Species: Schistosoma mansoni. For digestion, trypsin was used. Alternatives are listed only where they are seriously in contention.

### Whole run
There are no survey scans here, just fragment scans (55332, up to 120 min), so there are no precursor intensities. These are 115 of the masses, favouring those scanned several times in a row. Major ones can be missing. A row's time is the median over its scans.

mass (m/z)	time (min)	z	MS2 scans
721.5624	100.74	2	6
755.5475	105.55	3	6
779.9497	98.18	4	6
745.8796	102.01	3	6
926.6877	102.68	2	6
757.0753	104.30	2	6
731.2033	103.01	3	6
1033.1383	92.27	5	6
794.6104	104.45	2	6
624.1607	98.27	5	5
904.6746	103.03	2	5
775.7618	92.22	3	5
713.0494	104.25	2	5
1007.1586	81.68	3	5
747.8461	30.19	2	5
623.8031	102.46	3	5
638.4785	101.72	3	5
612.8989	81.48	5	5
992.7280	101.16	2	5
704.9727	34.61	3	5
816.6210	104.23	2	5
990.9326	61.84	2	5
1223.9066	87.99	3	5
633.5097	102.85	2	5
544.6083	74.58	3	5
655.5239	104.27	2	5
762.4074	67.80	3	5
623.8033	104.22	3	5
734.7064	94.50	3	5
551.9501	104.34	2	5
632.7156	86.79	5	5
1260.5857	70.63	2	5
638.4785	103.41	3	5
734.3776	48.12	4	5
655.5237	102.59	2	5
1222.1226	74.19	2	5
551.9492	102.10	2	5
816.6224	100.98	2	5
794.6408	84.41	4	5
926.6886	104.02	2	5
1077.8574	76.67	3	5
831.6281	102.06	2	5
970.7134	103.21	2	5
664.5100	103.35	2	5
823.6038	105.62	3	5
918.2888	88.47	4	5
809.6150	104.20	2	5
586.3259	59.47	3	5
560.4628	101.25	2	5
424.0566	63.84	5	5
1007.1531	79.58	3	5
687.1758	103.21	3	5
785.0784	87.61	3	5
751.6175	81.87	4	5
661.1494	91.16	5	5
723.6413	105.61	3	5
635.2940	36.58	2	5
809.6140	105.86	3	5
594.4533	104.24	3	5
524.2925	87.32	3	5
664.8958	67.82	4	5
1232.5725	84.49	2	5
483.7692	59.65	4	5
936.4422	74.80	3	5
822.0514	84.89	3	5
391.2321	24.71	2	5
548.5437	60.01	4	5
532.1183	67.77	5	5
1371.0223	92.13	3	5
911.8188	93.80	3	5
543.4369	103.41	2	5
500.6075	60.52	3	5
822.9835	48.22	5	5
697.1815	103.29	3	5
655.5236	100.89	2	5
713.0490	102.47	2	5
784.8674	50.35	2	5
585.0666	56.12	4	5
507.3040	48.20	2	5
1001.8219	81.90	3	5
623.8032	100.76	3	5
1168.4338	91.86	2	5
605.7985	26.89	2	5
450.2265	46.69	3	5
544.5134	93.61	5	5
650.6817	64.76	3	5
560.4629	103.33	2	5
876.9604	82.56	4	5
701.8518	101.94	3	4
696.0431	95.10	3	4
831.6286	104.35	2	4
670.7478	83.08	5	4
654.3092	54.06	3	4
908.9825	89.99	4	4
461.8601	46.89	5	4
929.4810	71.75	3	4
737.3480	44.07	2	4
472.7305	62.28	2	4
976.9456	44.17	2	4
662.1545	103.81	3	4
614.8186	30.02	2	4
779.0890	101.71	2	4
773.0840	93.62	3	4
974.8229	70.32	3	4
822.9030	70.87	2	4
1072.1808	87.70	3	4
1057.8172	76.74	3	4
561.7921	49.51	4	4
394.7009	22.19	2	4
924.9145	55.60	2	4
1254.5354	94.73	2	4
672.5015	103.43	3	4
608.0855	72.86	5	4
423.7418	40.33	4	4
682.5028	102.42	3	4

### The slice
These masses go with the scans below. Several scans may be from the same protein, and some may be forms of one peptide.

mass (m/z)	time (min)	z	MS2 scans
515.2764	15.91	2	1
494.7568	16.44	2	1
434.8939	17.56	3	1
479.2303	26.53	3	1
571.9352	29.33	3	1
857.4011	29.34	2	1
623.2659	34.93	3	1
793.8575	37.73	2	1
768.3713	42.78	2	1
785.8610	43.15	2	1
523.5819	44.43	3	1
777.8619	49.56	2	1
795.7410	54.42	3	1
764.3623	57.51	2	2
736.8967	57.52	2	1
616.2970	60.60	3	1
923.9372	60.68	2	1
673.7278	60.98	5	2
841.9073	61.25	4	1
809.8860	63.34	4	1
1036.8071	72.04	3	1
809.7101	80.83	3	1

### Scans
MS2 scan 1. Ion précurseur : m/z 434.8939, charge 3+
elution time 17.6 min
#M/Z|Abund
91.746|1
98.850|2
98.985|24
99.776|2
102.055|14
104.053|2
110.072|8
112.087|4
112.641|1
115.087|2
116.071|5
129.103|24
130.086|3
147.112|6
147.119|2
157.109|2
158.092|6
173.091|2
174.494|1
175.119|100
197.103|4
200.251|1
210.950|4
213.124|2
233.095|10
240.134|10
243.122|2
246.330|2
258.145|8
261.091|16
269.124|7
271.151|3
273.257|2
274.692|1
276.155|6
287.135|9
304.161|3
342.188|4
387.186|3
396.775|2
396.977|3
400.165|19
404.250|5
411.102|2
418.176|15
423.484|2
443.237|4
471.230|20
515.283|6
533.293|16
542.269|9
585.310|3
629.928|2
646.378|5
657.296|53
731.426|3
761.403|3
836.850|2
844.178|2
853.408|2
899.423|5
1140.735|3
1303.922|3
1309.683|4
Best candidate: [+57.0215]-GRAEADIEKEK, probability 70%
Protein: Stress-induced-phosphoprotein 1 (G4VPU9), if the peptide is right
Explained peaks: 657.296 = b6 | 129.103 = y1-H2O | 471.230 = b4 | 533.293 = y4 | 102.055 = E immonium | 542.269 = b5 | 258.145 = y2-H2O | 515.283 = y4-H2O | 147.112 = y1 | 276.155 = y2 | 899.423 = b8 | 646.378 = y5 | 404.250 = y3 | 342.188 = b3 | 112.087 = R-NH3 immonium | 443.237 = a4 | 130.086 = y1-NH3 | 761.403 = y6 | 271.151 = b2 | 387.186 = int. EKE

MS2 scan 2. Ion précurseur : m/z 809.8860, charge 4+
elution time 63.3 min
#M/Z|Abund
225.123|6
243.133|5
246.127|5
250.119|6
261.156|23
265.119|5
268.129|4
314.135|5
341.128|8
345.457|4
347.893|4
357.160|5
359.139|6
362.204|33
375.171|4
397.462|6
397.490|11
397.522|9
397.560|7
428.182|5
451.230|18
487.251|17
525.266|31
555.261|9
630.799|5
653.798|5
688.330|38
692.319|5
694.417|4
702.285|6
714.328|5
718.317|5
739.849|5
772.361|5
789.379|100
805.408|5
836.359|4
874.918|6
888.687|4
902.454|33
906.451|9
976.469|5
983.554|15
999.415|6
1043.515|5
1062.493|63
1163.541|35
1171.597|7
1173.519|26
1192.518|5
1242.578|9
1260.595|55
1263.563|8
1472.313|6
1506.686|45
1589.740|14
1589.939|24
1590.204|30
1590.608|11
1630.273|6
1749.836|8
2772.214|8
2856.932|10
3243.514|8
Best candidate: KDFETAITHYDNAIELDPTC[+57.0215]ITYYTNK, probability 99%
Protein: Stress-induced-phosphoprotein 1 (G4VPU9)
Explained peaks: 789.379 = y6 | 1062.493 = y8 | 1260.595 = y10 | 1506.686 = b13 | 688.330 = y5 | 1163.541 = y9 | 902.454 = y7 | 362.204 = y3 | 525.266 = y4 | 261.156 = y2 | 1242.578 = y10-H2O | 906.451 = b8 | 341.128 = int. PTC[+57.0215]-H2O | 225.123 = int. IE-H2O | 359.139 = int. PTC[+57.0215] | 874.918 = b15^2 | 1043.515 = b9 | 692.319 = b6 | 357.160 = int. TC[+57.0215]I-H2O | 265.119 = int. TY | 630.799 = y10^2 | 428.182 = int. TYY | 243.133 = int. IE | 805.408 = b7 | 314.135 = int. DPT | 375.171 = int. TC[+57.0215]I

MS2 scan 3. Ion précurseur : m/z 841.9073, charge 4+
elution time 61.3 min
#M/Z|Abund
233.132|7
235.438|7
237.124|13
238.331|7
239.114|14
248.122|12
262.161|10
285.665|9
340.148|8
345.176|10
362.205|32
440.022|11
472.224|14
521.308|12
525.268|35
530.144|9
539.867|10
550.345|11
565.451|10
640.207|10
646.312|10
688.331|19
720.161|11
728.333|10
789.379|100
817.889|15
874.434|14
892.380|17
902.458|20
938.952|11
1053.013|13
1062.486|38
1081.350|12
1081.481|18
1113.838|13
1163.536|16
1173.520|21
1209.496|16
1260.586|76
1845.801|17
Compared with scan 2, the neutral mass is about 128.09 Da heavier. Shared peaks include that scan's y3, y4, y5, y6, y7, y8, y9 and y10. Moved by the same mass, divided by the ion's charge: that scan's b15^2 to 938.952 (b16^2 here).
Best candidate: KKDFETAITHYDNAIELDPTC[+57.0215]ITYYTNK, probability 90%
Protein: Stress-induced-phosphoprotein 1 (G4VPU9)
Explained peaks: 789.379 = y6 | 1260.586 = y10 | 1062.486 = y8 | 525.268 = y4 | 362.205 = y3 | 902.458 = y7 | 688.331 = y5 | 1163.536 = y9 | 817.889 = b14^2 | 239.114 = int. TH | 874.434 = b15^2 | 472.224 = int. PTC[+57.0215]I | 1053.013 = b18^2 | 938.952 = b16^2 | 345.176 = y3-NH3

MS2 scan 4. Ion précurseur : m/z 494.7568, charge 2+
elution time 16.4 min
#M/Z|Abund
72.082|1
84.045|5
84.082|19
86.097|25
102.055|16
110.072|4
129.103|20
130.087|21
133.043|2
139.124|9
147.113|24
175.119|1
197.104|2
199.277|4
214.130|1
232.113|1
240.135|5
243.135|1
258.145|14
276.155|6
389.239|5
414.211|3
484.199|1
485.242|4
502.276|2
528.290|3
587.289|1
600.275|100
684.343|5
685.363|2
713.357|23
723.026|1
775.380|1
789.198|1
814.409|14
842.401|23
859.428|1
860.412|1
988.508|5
Best candidate: GRAEADIEK, probability 99%
Protein: Stress-induced-phosphoprotein 1 (G4VPU9)
Explained peaks: 600.275 = b6 | 86.097 = L/I immonium | 147.113 = y1 | 842.401 = b8 | 713.357 = b7 | 130.087 = y1-NH3 | 129.103 = y1-H2O | 84.082 = K-NH3 immonium | 102.055 = E immonium | 814.409 = a8 | 258.145 = y2-H2O | 276.155 = y2 | 389.239 = y3 | 84.045 = E-H2O immonium | 988.508 = precursor | 485.242 = b5 | 414.211 = b4 | 685.363 = a7 | 197.104 = b2-NH3 | 775.380 = y7 | 214.130 = b2 | 243.135 = int. IE

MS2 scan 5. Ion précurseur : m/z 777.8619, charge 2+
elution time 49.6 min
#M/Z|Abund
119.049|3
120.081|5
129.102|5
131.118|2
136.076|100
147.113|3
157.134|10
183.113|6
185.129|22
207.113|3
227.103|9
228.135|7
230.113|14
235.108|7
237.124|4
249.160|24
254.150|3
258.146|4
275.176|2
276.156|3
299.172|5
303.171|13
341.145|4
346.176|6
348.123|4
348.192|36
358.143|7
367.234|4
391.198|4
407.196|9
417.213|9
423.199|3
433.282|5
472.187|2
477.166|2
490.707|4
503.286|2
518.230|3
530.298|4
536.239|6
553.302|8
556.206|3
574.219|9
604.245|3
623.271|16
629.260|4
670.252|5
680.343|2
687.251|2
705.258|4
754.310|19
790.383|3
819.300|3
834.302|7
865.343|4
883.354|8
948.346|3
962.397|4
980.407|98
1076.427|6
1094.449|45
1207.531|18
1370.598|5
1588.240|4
Best candidate: LAYINPEMSEMEK, probability 99%
Protein: Stress-induced-phosphoprotein 1 (G4VPU9)
Explained peaks: 136.076 = Y immonium | 980.407 = y8 | 1094.449 = y9 | 348.192 = b3 | 185.129 = b2 | 754.310 = y6 | 1207.531 = y10 | 623.271 = y5 | 157.134 = a2 | 407.196 = y3 | 574.219 = int. PEMSE | 227.103 = int. PE | 883.354 = y7 | 228.135 = int. IN | 358.143 = int. PEM | 235.108 = int. AY | 536.239 = y4 | 129.102 = y1-H2O | 1370.598 = y11 | 490.707 = y8^2 | 391.198 = int. YIN | 705.258 = int. PEMSEM | 341.145 = int. NPE | 348.123 = int. EMS | 962.397 = y8-H2O | 865.343 = y7-H2O | 258.146 = y2-H2O | 276.156 = y2 | 147.113 = y1 | 207.113 = int. AY-CO | 518.230 = y4-H2O | 477.166 = int. EMSE | 472.187 = int. NPEM

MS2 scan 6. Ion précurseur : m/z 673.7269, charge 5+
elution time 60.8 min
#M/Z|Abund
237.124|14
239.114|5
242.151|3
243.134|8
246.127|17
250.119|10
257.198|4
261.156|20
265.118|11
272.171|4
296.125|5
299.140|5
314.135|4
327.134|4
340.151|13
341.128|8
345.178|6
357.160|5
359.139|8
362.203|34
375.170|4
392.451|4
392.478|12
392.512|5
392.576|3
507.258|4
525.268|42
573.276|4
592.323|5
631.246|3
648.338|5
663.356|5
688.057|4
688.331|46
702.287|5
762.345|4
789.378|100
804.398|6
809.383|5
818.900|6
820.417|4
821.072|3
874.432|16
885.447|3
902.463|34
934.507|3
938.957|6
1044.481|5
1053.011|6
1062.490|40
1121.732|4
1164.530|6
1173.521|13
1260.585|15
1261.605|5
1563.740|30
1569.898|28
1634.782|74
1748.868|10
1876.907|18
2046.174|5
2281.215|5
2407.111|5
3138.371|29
Same neutral mass as scan 3, in a different charge state and at about the same time. The peaks in common include that scan's b18^2, y3, y4, y5, y6, y7, y8 and y10.
Best candidate: KKDFETAITHYDNAIELDPTC[+57.0215]ITYYTNK, probability 99%
Protein: Stress-induced-phosphoprotein 1 (G4VPU9)
Explained peaks: 789.378 = y6 | 1634.782 = b14 | 688.331 = y5 | 525.268 = y4 | 1062.490 = y8 | 362.203 = y3 | 902.463 = y7 | 1563.740 = b13 | 261.156 = y2 | 1876.907 = b16 | 874.432 = b15^2 | 1260.585 = y10 | 237.124 = int. TY-CO | 265.118 = int. TY | 243.134 = int. IE | 359.139 = int. PTC[+57.0215] | 341.128 = int. PTC[+57.0215]-H2O | 1053.011 = b18^2 | 345.178 = y3-NH3 | 938.957 = b16^2 | 299.140 = int. YY-CO | 357.160 = int. TC[+57.0215]I-H2O | 809.383 = y13^2 | 239.114 = int. TH | 648.338 = b5 | 1044.481 = y8-H2O | 296.125 = int. DPT-H2O | 257.198 = b2 | 314.135 = int. DPT | 327.134 = int. YY | 375.170 = int. TC[+57.0215]I | 507.258 = y4-H2O | 820.417 = b7 | 573.276 = y9-H2O^2 | 885.447 = y7-NH3

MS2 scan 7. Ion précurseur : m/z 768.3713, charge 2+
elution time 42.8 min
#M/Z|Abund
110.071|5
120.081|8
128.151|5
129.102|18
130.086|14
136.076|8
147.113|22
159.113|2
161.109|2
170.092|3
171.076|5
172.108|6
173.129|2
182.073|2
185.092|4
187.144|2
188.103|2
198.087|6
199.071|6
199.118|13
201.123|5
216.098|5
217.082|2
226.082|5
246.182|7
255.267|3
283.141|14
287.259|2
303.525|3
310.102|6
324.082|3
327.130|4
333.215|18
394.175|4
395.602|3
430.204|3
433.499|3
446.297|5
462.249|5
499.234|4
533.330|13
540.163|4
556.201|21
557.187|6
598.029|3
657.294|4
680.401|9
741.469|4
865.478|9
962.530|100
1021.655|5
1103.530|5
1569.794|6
Best candidate: QSENDPGQFSISVK, probability 99%
Protein: Putative growth factor receptor-bound protein (G4VQT2)
Explained peaks: 962.530 = y9 | 147.113 = y1 | 556.201 = b5-H2O | 333.215 = y3 | 129.102 = y1-H2O | 130.086 = y1-NH3 | 283.141 = int. PGQ | 533.330 = y5 | 680.401 = y6 | 865.478 = y8 | 120.081 = F immonium | 246.182 = y2 | 198.087 = b2-H2O | 199.071 = b2-NH3 | 557.187 = b5-NH3 | 216.098 = b2 | 201.123 = int. SI | 446.297 = y4 | 327.130 = b3-H2O | 173.129 = int. SI-CO | 188.103 = a2 | 217.082 = int. SE

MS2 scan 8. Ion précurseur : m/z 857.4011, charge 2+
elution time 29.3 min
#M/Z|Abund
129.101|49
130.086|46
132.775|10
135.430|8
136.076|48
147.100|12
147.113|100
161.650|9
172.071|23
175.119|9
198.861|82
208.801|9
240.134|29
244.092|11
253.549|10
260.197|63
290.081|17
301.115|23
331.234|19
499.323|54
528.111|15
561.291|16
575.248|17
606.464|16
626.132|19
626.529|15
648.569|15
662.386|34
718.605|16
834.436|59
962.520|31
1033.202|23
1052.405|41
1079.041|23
Best candidate: GNEC[+57.0215]YQKGDYPAAIK, probability 99%
Protein: Stress-induced-phosphoprotein 1 (G4VPU9)
Explained peaks: 147.113 = y1 | 260.197 = y2 | 834.436 = y8 | 499.323 = y5 | 129.101 = y1-H2O | 136.076 = Y immonium | 130.086 = y1-NH3 | 1052.405 = b9 | 662.386 = y6 | 962.520 = y9 | 240.134 = int. PAA | 172.071 = b2 | 301.115 = b3 | 331.234 = y3 | 290.081 = int. EC[+57.0215] | 244.092 = int. NE

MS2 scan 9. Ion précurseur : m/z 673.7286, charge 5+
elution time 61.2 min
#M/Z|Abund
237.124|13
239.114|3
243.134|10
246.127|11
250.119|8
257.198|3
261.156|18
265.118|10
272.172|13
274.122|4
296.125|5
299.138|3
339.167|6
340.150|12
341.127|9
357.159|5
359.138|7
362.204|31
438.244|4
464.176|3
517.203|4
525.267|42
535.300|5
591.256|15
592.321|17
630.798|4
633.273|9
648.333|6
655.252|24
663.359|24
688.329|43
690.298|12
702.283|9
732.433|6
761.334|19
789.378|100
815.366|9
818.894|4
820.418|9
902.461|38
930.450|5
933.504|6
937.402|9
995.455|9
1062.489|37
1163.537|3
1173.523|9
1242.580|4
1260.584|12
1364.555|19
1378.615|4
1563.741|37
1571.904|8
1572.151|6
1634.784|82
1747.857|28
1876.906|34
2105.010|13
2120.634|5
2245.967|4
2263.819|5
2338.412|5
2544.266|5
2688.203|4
Same neutral mass as scan 3, in a different charge state and at about the same time. The peaks in common include scan 3's y3, y4, y5, y6, y7, y8, y9 and y10.
Best candidate: KKDFETAITHYDNAIELDPTC[+57.0215]ITYYTNK, probability 99%
Protein: Stress-induced-phosphoprotein 1 (G4VPU9)
Explained peaks: 789.378 = y6 | 1634.784 = b14 | 688.329 = y5 | 525.267 = y4 | 902.461 = y7 | 1062.489 = y8 | 1563.741 = b13 | 1876.906 = b16 | 362.204 = y3 | 1747.857 = b15 | 261.156 = y2 | 2105.010 = b18 | 237.124 = int. TY-CO | 1260.584 = y10 | 246.127 = int. C[+57.0215]I-CO | 243.134 = int. IE | 265.118 = int. TY | 820.418 = b7 | 341.127 = int. PTC[+57.0215]-H2O | 359.138 = int. PTC[+57.0215] | 933.504 = b8 | 648.333 = b5 | 930.450 = b16-NH3^2 | 1242.580 = y10-H2O | 274.122 = int. C[+57.0215]I | 630.798 = y10^2 | 517.203 = int. THYD | 239.114 = int. TH | 1163.537 = y9 | 464.176 = int. YDNA | 257.198 = b2

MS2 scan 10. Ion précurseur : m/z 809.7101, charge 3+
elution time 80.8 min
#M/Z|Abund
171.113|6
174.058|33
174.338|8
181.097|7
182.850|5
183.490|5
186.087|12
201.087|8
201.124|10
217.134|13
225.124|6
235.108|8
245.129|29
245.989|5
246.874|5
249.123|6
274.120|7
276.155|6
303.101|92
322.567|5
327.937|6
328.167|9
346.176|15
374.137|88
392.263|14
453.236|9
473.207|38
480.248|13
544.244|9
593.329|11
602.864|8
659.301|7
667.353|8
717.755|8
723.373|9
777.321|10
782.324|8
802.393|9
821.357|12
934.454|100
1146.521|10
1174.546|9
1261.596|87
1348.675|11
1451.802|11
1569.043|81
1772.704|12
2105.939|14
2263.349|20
Best candidate: [+42.0106]-MEAVANYPFTPTEPDELGFEK, probability 99%
Protein: Putative growth factor receptor-bound protein (G4VQT2)
Explained peaks: 934.454 = y8 | 303.101 = b2 | 374.137 = b3 | 1261.596 = y11 | 473.207 = b4 | 174.058 = b1 | 245.129 = int. PF | 346.176 = int. PFT | 480.248 = y4 | 217.134 = int. PF-CO | 821.357 = b7 | 186.087 = int. AN | 593.329 = y5 | 1146.521 = y10-H2O | 544.244 = b5 | 328.167 = int. PFT-H2O | 201.087 = int. EA | 659.301 = int. PDELGF | 249.123 = int. FT | 171.113 = int. AV | 276.155 = y2

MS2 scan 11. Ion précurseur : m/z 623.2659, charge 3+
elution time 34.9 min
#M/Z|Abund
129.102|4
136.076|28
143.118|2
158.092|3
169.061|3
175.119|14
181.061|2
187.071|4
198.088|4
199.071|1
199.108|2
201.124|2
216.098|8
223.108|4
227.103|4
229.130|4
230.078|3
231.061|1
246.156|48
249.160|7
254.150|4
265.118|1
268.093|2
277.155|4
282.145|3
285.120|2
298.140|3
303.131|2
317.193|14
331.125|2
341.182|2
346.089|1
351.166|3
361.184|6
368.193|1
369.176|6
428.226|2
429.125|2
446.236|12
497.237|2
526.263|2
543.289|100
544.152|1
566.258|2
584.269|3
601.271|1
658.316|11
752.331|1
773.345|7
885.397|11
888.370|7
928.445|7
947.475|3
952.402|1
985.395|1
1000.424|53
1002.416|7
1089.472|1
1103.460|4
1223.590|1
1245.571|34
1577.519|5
Best candidate: EGLSQSYTNDDDPEAAR, probability 90%
Protein: Stress-induced-phosphoprotein 1 (G4VPU9)
Explained peaks: 543.289 = y5 | 246.156 = y2 | 136.076 = Y immonium | 175.119 = y1 | 317.193 = y3 | 446.236 = y4 | 658.316 = y6 | 216.098 = int. SQ | 773.345 = y7 | 888.370 = y8 | 1002.416 = y9 | 369.176 = b4-H2O | 187.071 = b2 | 198.088 = int. SQ-H2O | 1103.460 = y10 | 227.103 = int. PE | 229.130 = y2-NH3 | 298.140 = int. PEA | 584.269 = b6-H2O | 158.092 = y1-NH3 | 230.078 = int. ND | 282.145 = b3-H2O | 169.061 = b2-H2O | 303.131 = int. SQS | 199.108 = int. PE-CO | 428.226 = y4-H2O | 285.120 = int. SQS-H2O | 526.263 = y5-NH3 | 331.125 = int. TND | 497.237 = b5-H2O | 201.124 = int. LS | 985.395 = y9-NH3 | 231.061 = int. DD | 265.118 = int. YT | 346.089 = int. DDD

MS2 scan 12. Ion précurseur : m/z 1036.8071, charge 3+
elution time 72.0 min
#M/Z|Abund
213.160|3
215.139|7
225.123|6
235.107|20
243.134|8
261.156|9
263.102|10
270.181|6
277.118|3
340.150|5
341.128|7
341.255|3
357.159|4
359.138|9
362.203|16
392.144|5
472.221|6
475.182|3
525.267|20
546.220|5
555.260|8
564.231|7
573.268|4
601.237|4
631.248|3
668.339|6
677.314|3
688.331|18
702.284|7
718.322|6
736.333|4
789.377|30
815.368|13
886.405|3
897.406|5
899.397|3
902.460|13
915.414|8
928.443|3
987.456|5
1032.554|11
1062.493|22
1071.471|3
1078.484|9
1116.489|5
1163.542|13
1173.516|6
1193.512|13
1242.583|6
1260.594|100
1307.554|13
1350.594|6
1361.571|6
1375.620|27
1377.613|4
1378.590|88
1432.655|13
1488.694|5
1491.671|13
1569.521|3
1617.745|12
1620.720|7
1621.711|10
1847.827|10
Against scan 2, this peptide measures about 128.12 Da lighter. The peaks in common include scan 2's y3, y4, y5, y6, y7, y8, y9 and y10. Shifted by that mass: that scan's b9 to 915.414 (b8 here), b13 to 1378.590 (b12 here).
Best candidate: DFETAITHYDNAIELDPTC[+57.0215]ITYYTNK, probability 99%
Protein: Stress-induced-phosphoprotein 1 (G4VPU9)
Explained peaks: 1260.594 = y10 | 1378.590 = b12 | 789.377 = y6 | 1375.620 = y11 | 1062.493 = y8 | 235.107 = a2 | 525.267 = y4 | 688.331 = y5 | 362.203 = y3 | 1163.542 = y9 | 902.460 = y7 | 1193.512 = b10 | 1491.671 = b13 | 1307.554 = b11 | 1617.745 = y13 | 1621.711 = b14 M+1 | 263.102 = b2 | 359.138 = int. PTC[+57.0215] | 261.156 = y2 | 1078.484 = b9 | 243.134 = int. IE | 915.414 = b8 | 1620.720 = b14 | 341.128 = int. PTC[+57.0215]-H2O | 215.139 = int. IT | 564.231 = b5 | 1350.594 = a12 | 1242.583 = y10-H2O | 1361.571 = b12-NH3 | 225.123 = int. IE-H2O | 472.221 = int. PTC[+57.0215]I | 546.220 = b5-H2O | 897.406 = b8-H2O | 1488.694 = y12 | 392.144 = b3 | 736.333 = int. PTC[+57.0215]ITY | 573.268 = y9-H2O^2 | 277.118 = int. FE | 677.314 = b6 | 475.182 = b4-H2O

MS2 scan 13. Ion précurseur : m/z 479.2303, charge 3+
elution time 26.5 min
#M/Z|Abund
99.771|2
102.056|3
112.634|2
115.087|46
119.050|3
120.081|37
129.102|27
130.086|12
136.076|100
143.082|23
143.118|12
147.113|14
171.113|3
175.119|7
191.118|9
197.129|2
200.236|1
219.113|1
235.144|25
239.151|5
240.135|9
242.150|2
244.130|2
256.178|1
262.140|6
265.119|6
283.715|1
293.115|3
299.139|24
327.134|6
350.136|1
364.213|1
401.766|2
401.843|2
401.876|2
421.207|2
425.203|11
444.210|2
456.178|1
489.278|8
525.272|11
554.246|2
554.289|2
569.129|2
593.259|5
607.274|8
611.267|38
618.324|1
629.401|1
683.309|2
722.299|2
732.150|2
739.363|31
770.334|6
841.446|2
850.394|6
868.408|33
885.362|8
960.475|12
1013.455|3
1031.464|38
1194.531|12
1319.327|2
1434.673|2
Best candidate: AAVYYEKGEYDK, probability 99%
Protein: Stress-induced-phosphoprotein 1 (G4VPU9)
Explained peaks: 136.076 = Y immonium | 115.087 = a2 | 1031.464 = y8 | 611.267 = y5 | 868.408 = y7 | 739.363 = y6 | 129.102 = y1-H2O | 299.139 = int. YY-CO | 143.082 = b2 | 147.113 = y1 | 143.118 = int. AV-CO | 130.086 = y1-NH3 | 1194.531 = y9 | 425.203 = y3 | 262.140 = y2 | 850.394 = y7-H2O | 327.134 = int. YY | 265.119 = int. YE-CO | 593.259 = y5-H2O | 102.056 = E immonium | 1013.455 = y8-H2O | 293.115 = int. YE | 171.113 = int. AV | 242.150 = b3 | 444.210 = int. EKGE | 554.246 = y4 | 244.130 = y2-H2O | 421.207 = int. YEK | 350.136 = int. GEY | 456.178 = int. YYE

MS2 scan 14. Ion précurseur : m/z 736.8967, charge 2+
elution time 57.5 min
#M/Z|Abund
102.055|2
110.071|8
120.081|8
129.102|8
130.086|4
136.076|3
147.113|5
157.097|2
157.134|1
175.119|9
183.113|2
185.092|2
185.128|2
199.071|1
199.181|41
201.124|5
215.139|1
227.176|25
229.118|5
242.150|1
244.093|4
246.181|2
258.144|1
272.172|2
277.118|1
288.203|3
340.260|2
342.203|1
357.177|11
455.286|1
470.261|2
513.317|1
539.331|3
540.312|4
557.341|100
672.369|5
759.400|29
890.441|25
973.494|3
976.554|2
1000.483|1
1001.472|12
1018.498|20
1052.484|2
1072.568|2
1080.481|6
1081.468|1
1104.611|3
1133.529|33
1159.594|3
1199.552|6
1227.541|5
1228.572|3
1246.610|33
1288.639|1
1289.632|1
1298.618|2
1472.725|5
Best candidate: LILDQMSDPTALR, probability 99%
Protein: Stress-induced-phosphoprotein 1 (G4VPU9)
Explained peaks: 557.341 = y5 | 199.181 = a2 | 1133.529 = y10 | 1246.610 = y11 | 759.400 = y7 | 227.176 = b2 | 890.441 = y8 | 1018.498 = y9 | 1001.472 = y9-NH3 | 357.177 = int. LDQ | 175.119 = y1 | 229.118 = int. LD | 672.369 = y6 | 201.124 = int. LD-CO | 244.093 = int. DQ | 540.312 = y5-NH3 | 288.203 = y2 | 539.331 = y5-H2O | 470.261 = int. ILDQ | 185.128 = int. AL | 340.260 = b3 | 157.134 = int. AL-CO | 1000.483 = y9-H2O | 455.286 = b4 | 342.203 = int. ILD

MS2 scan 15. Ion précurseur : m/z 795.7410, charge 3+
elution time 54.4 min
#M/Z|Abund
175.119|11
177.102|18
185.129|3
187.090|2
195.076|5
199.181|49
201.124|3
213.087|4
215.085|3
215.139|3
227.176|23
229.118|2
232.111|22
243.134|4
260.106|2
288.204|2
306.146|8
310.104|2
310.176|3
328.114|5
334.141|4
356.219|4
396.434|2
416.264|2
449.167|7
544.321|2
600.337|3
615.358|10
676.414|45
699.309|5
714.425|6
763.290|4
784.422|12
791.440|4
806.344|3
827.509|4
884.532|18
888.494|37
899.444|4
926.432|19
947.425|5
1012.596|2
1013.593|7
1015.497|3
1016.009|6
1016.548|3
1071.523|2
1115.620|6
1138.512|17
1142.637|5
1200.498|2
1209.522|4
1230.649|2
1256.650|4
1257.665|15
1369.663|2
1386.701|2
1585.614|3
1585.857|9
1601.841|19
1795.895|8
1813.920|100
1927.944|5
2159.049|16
Best candidate: LLETDPDTNRDVQPDGAFILR, probability 99%
Protein: Putative growth factor receptor-bound protein (G4VQT2)
Explained peaks: 1813.920 = y16 | 199.181 = a2 | 676.414 = y6 | 888.494 = y8 | 227.176 = b2 | 1601.841 = y14 | 2159.049 = y19 | 175.119 = y1 | 1795.895 = y16-H2O | 1115.620 = y10 | 699.309 = int. PDTNRD | 328.114 = int. DPD | 243.134 = int. LE | 791.440 = y7 | 213.087 = int. DP | 356.219 = b3 | 1015.497 = y18^2 | 215.139 = int. LE-CO | 1016.548 = y9 | 1369.663 = b12 | 1230.649 = y11 | 288.204 = y2

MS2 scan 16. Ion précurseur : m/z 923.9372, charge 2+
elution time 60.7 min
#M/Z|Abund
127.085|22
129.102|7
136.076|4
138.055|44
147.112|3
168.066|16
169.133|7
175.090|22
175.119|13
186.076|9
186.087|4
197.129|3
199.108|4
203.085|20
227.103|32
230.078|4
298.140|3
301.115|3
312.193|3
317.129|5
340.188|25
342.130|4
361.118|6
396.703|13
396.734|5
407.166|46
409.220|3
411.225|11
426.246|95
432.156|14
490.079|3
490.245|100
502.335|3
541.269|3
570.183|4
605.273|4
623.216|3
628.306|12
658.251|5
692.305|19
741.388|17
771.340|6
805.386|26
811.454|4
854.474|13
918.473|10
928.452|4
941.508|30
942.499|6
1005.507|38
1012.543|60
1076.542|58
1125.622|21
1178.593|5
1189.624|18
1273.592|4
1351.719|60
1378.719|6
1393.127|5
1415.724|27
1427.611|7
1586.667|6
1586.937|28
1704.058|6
Best candidate: AMNDPEIASILSDPAM[+15.9949]R, probability 99%
Protein: Stress-induced-phosphoprotein 1 (G4VPU9)
Explained peaks: 490.245 = y4 | 426.246 = y4-CH4SO | 1351.719 = y13-CH4SO | 1012.543 = y10-CH4SO | 1076.542 = y10 | 1005.507 = y9 | 941.508 = y9-CH4SO | 1415.724 = y13 | 805.386 = y7 | 340.188 = int. PEI | 175.090 = a2 | 1125.622 = y11-CH4SO | 203.085 = b2 | 692.305 = y6 | 1189.624 = y11 | 741.388 = y7-CH4SO | 432.156 = b4 | 175.119 = y1 | 854.474 = y8-CH4SO | 628.306 = y6-CH4SO | 411.225 = int. PEIA | 918.473 = y8 | 771.340 = b7 | 361.118 = int. MND | 317.129 = b3 | 658.251 = b6 | 342.130 = int. DPE | 605.273 = y5

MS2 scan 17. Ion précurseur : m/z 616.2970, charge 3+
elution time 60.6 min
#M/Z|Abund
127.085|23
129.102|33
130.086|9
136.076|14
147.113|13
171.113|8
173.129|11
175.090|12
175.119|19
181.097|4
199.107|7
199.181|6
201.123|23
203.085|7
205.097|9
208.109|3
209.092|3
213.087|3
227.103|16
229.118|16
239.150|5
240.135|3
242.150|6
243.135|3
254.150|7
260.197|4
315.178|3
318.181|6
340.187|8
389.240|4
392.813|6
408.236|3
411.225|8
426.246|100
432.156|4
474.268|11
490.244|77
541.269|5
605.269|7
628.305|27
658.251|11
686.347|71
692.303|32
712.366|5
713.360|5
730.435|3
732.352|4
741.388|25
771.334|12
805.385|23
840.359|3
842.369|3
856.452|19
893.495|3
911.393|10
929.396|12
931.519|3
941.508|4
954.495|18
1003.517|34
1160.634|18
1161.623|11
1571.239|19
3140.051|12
The same neutral mass as scan 16, at another charge and at about the same time. The peaks in common include that scan's b4, b6, b7, y1, y4, y5, y6 and y7.
Best candidate: AMNDPEIASILSDPAM[+15.9949]R, probability 99%
Protein: Stress-induced-phosphoprotein 1 (G4VPU9)
Explained peaks: 426.246 = y4-CH4SO | 490.244 = y4 | 692.303 = y6 | 628.305 = y6-CH4SO | 741.388 = y7-CH4SO | 805.385 = y7 | 175.119 = y1 | 175.090 = a2 | 929.396 = b9 | 771.334 = b7 | 658.251 = b6 | 911.393 = b9-H2O | 340.187 = int. PEI | 411.225 = int. PEIA | 203.085 = b2 | 605.269 = y5 | 541.269 = y5-CH4SO | 941.508 = y9-CH4SO | 432.156 = b4 | 842.369 = b8

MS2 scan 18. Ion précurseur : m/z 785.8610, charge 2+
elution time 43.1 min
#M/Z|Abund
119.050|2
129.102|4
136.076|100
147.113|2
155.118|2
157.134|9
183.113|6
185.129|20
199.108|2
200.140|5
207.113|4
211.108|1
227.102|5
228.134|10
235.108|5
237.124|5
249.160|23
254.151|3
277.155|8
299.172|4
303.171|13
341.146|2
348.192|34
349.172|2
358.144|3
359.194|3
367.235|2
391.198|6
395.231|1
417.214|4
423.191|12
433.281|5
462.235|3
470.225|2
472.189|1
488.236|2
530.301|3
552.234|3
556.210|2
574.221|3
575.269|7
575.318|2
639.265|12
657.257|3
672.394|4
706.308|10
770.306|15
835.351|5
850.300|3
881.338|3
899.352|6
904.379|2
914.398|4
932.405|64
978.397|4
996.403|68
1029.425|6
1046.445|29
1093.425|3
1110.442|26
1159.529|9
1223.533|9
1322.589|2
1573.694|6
Compared with scan 5, this peptide measures about 16.00 Da heavier. Shared peaks include that scan's b2, b3 and y1. Shifted by that mass: that scan's y3 to 423.191, y4 to 552.234, y5 to 639.265, y6 to 770.306, y7 to 899.352.
Best candidate: LAYINPEMSEM[+15.9949]EK, probability 99%
Protein: Stress-induced-phosphoprotein 1 (G4VPU9)
Explained peaks: 136.076 = Y immonium | 996.403 = y8 | 932.405 = y8-CH4SO | 348.192 = b3 | 1046.445 = y9-CH4SO | 1110.442 = y9 | 249.160 = int. YI-CO | 185.129 = b2 | 770.306 = y6 | 423.191 = y3 | 639.265 = y5 | 228.134 = int. IN | 706.308 = y6-CH4SO | 157.134 = a2 | 1223.533 = y10 | 1159.529 = y10-CH4SO | 277.155 = int. YI | 575.269 = y5-CH4SO | 899.352 = y7 | 391.198 = int. YIN | 227.102 = int. PE | 200.140 = int. IN-CO | 235.108 = int. AY | 835.351 = y7-CH4SO | 978.397 = y8-H2O | 129.102 = y1-H2O | 207.113 = int. AY-CO | 359.194 = y3-CH4SO | 552.234 = y4 | 358.144 = int. PEM | 1093.425 = y9-NH3 | 574.221 = int. PEMSE | 462.235 = int. AYIN | 881.338 = y7-H2O | 341.146 = int. NPE | 147.113 = y1 | 488.236 = y4-CH4SO | 199.108 = int. PE-CO | 1322.589 = y11-CH4SO | 575.318 = b5 | 472.189 = int. NPEM

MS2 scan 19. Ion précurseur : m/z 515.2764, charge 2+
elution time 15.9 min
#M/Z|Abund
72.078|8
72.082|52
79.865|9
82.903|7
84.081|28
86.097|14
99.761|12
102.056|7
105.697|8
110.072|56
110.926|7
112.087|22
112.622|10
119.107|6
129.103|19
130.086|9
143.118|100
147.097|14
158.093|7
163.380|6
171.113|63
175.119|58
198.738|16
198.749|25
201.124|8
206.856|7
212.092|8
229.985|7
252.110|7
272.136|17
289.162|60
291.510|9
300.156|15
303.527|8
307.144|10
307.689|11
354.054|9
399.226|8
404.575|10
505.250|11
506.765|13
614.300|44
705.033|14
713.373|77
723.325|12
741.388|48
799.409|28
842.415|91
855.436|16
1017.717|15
Best candidate: AVEVGRENR, probability 99%
Protein: Stress-induced-phosphoprotein 1 (G4VPU9)
Explained peaks: 143.118 = a2 | 842.415 = y7-NH3 | 713.373 = y6-NH3 | 171.113 = b2 | 289.162 = y2 | 175.119 = y1 | 72.082 = V immonium | 741.388 = b7 | 614.300 = y5-NH3 | 112.087 = R-NH3 immonium | 272.136 = y2-NH3 | 855.436 = b8 | 300.156 = b3 | 506.765 = precursor-NH3^2 | 399.226 = b4 | 102.056 = E immonium | 158.093 = y1-NH3

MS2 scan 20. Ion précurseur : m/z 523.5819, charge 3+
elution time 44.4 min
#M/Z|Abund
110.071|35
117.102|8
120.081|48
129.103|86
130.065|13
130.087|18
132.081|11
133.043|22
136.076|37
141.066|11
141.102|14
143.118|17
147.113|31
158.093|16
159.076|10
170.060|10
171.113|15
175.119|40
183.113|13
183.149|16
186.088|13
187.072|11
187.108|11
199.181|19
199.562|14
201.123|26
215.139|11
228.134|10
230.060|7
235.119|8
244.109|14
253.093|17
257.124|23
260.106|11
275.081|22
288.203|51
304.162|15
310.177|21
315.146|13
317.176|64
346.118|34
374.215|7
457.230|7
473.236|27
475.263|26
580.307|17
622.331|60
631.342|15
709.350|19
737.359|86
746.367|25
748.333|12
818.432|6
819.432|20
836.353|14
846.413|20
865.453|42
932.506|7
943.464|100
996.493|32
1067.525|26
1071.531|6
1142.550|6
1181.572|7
Best candidate: GAVC[+57.0215]NAMKDFTQAR, probability 99%
Protein: Stress-induced-phosphoprotein 1 (G4VPU9)
Explained peaks: 737.359 = y6 | 622.331 = y5 | 120.081 = F immonium | 865.453 = y7 | 175.119 = y1 | 346.118 = int. C[+57.0215]NA | 996.493 = y8 | 475.263 = y4 | 1067.525 = y9 | 133.043 = C(cam) immonium | 158.093 = y1-NH3 | 228.134 = b3 | 374.215 = y3 | 1181.572 = y10
Probable co-eluting peptide: LGWAAQPHEYELR [z=3] - 171.113 = b2 | 288.203 = y2 | 580.307 = y4 | 709.350 = y5 | 846.413 = y6 | 943.464 = y7

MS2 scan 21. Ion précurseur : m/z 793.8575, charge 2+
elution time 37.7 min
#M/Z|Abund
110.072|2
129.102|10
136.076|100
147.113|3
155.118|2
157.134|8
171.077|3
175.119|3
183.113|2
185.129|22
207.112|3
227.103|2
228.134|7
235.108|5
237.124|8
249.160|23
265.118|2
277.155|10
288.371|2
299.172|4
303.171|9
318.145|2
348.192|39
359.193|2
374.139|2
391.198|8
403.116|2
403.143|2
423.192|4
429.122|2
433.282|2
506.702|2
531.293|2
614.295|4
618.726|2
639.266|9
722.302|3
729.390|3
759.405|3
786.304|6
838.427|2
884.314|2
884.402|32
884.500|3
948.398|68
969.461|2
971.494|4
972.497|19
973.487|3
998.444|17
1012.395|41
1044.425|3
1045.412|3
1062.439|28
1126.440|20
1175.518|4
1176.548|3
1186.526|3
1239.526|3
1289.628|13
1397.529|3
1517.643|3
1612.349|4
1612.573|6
Against scan 18, the neutral mass is about 15.99 Da heavier. Recurring here: scan 18's b2, b3, y1, y3 and y5. Moved by the same mass: scan 18's y6 to 786.304, y8 to 1012.395, y9 to 1126.440, y10 to 1239.526.
Best candidate: LAYINPEM[+15.9949]SEM[+15.9949]EK, probability 99%
Protein: Stress-induced-phosphoprotein 1 (G4VPU9)
Explained peaks: 136.076 = Y immonium | 948.398 = y8-CH4SO | 1012.395 = y8 | 348.192 = b3 | 1062.439 = y9-CH4SO | 249.160 = int. YI-CO | 185.129 = b2 | 1126.440 = y9 | 129.102 = y1-H2O | 277.155 = int. YI | 639.266 = y5 | 157.134 = a2 | 391.198 = int. YIN | 228.134 = int. IN | 786.304 = y6 | 235.108 = int. AY | 423.192 = y3 | 1239.526 = y10 | 147.113 = y1 | 722.302 = y6-CH4SO | 207.112 = int. AY-CO | 506.702 = y8^2 | 374.139 = int. PEM[+15.9949] | 227.103 = int. PE | 359.193 = y3-CH4SO

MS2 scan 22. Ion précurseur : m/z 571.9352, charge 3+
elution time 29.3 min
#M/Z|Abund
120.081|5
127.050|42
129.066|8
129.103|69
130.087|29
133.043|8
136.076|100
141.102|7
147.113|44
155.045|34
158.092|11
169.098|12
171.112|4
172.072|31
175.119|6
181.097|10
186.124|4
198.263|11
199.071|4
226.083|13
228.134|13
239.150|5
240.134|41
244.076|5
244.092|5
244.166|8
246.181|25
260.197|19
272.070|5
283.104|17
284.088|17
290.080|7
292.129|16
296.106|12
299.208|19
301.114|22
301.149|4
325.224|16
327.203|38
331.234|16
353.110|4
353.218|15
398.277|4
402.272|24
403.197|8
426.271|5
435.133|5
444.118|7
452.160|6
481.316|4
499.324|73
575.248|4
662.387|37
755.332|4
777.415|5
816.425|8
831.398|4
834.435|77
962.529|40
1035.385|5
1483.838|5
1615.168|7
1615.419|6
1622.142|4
Same neutral mass as scan 8, at another charge and at about the same time. The peaks in common include scan 8's b3, y1, y2, y3, y5, y6, y8 and y9.
Best candidate: GNEC[+57.0215]YQKGDYPAAIK, probability 99%
Protein: Stress-induced-phosphoprotein 1 (G4VPU9)
Explained peaks: 136.076 = Y immonium | 834.435 = y8 | 499.324 = y5 | 129.103 = y1-H2O | 147.113 = y1 | 240.134 = int. PAA | 962.529 = y9 | 662.387 = y6 | 155.045 = b2-NH3 | 172.072 = b2 | 130.087 = y1-NH3 | 402.272 = y4 | 301.114 = b3 | 260.197 = y2 | 283.104 = b3-H2O | 284.088 = b3-NH3 | 331.234 = y3 | 292.129 = int. YQ | 353.218 = int. PAAI | 226.083 = int. NE-H2O | 169.098 = int. PA | 133.043 = C(cam) immonium | 816.425 = y8-H2O | 403.197 = int. YPAA | 444.118 = b4-NH3 | 290.080 = int. EC[+57.0215] | 141.102 = int. PA-CO | 452.160 = int. C[+57.0215]YQ | 272.070 = int. EC[+57.0215]-H2O | 777.415 = y7 | 1035.385 = b9-NH3 | 244.092 = int. NE | 301.149 = int. KGD | 186.124 = int. KG

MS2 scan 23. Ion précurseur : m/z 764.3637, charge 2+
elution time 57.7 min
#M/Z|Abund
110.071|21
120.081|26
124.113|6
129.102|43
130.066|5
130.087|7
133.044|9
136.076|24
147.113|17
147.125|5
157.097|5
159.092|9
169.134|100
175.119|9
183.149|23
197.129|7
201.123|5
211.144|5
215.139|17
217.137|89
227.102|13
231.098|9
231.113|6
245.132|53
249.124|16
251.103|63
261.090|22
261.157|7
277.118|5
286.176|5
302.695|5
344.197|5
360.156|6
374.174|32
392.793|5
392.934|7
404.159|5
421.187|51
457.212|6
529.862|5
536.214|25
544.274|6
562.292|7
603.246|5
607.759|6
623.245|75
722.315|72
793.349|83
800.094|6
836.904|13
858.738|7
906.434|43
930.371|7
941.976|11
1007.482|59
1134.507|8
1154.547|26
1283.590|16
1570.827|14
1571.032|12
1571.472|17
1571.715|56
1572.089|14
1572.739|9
Best candidate: LMEFTLAVSDC[+57.0215]NK, probability 99%
Protein: Stress-induced-phosphoprotein 1 (G4VPU9)
Explained peaks: 217.137 = a2 | 793.349 = y7 | 623.245 = y5 | 722.315 = y6 | 1007.482 = y9 | 245.132 = b2 | 421.187 = y3 | 129.102 = y1-H2O | 906.434 = y8 | 374.174 = b3 | 120.081 = F immonium | 1154.547 = y10 | 536.214 = y4 | 261.090 = int. ME | 147.113 = y1 | 215.139 = int. TL | 249.124 = int. FT | 1283.590 = y11 | 133.044 = C(cam) immonium | 197.129 = int. TL-H2O | 261.157 = y2 | 130.087 = y1-NH3 | 231.113 = int. FT-H2O | 404.159 = y3-NH3 | 286.176 = int. TLA | 277.118 = int. EF

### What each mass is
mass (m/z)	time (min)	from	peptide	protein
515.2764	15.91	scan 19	AVEVGRENR	Stress-induced-phosphoprotein 1 (G4VPU9)
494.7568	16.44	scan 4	GRAEADIEK	Stress-induced-phosphoprotein 1 (G4VPU9)
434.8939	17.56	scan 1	[+57.0215]-GRAEADIEKEK (uncertain)	Stress-induced-phosphoprotein 1 (G4VPU9), if the peptide is right
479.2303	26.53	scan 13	AAVYYEKGEYDK	Stress-induced-phosphoprotein 1 (G4VPU9)
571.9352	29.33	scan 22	GNEC[+57.0215]YQKGDYPAAIK	Stress-induced-phosphoprotein 1 (G4VPU9)
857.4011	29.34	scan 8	GNEC[+57.0215]YQKGDYPAAIK	Stress-induced-phosphoprotein 1 (G4VPU9)
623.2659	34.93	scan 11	EGLSQSYTNDDDPEAAR	Stress-induced-phosphoprotein 1 (G4VPU9)
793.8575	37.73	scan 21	LAYINPEM[+15.9949]SEM[+15.9949]EK	Stress-induced-phosphoprotein 1 (G4VPU9)
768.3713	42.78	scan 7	QSENDPGQFSISVK	Putative growth factor receptor-bound protein (G4VQT2)
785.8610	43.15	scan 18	LAYINPEMSEM[+15.9949]EK	Stress-induced-phosphoprotein 1 (G4VPU9)
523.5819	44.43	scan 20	GAVC[+57.0215]NAMKDFTQAR	Stress-induced-phosphoprotein 1 (G4VPU9)
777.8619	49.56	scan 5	LAYINPEMSEMEK	Stress-induced-phosphoprotein 1 (G4VPU9)
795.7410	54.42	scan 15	LLETDPDTNRDVQPDGAFILR	Putative growth factor receptor-bound protein (G4VQT2)
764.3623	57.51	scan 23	LMEFTLAVSDC[+57.0215]NK	Stress-induced-phosphoprotein 1 (G4VPU9)
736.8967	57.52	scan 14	LILDQMSDPTALR	Stress-induced-phosphoprotein 1 (G4VPU9)
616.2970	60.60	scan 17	AMNDPEIASILSDPAM[+15.9949]R	Stress-induced-phosphoprotein 1 (G4VPU9)
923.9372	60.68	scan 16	AMNDPEIASILSDPAM[+15.9949]R	Stress-induced-phosphoprotein 1 (G4VPU9)
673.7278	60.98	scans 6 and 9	KKDFETAITHYDNAIELDPTC[+57.0215]ITYYTNK	Stress-induced-phosphoprotein 1 (G4VPU9)
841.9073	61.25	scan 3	KKDFETAITHYDNAIELDPTC[+57.0215]ITYYTNK	Stress-induced-phosphoprotein 1 (G4VPU9)
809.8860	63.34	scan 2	KDFETAITHYDNAIELDPTC[+57.0215]ITYYTNK	Stress-induced-phosphoprotein 1 (G4VPU9)
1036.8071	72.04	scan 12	DFETAITHYDNAIELDPTC[+57.0215]ITYYTNK	Stress-induced-phosphoprotein 1 (G4VPU9)
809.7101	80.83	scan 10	[+42.0106]-MEAVANYPFTPTEPDELGFEK	Putative growth factor receptor-bound protein (G4VQT2)

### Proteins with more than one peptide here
- Scans 2, 3, 4, 5, 6, 8, 9, 11, 12, 13, 14, 16, 17, 18, 19, 20, 21, 22 and 23: 13 peptides of Stress-induced-phosphoprotein 1 (G4VPU9). These scans cover residues 2-10, 19-58, 66-74, 133-145, 148-162, 188-200, 216-229, 247-263 and 266-295 of its 319 residues. Scan 1 may belong here too.
- Scans 7, 10 and 15: 3 peptides of Putative growth factor receptor-bound protein (G4VQT2). These scans cover residues 1-21 and 74-108 of its 317 residues.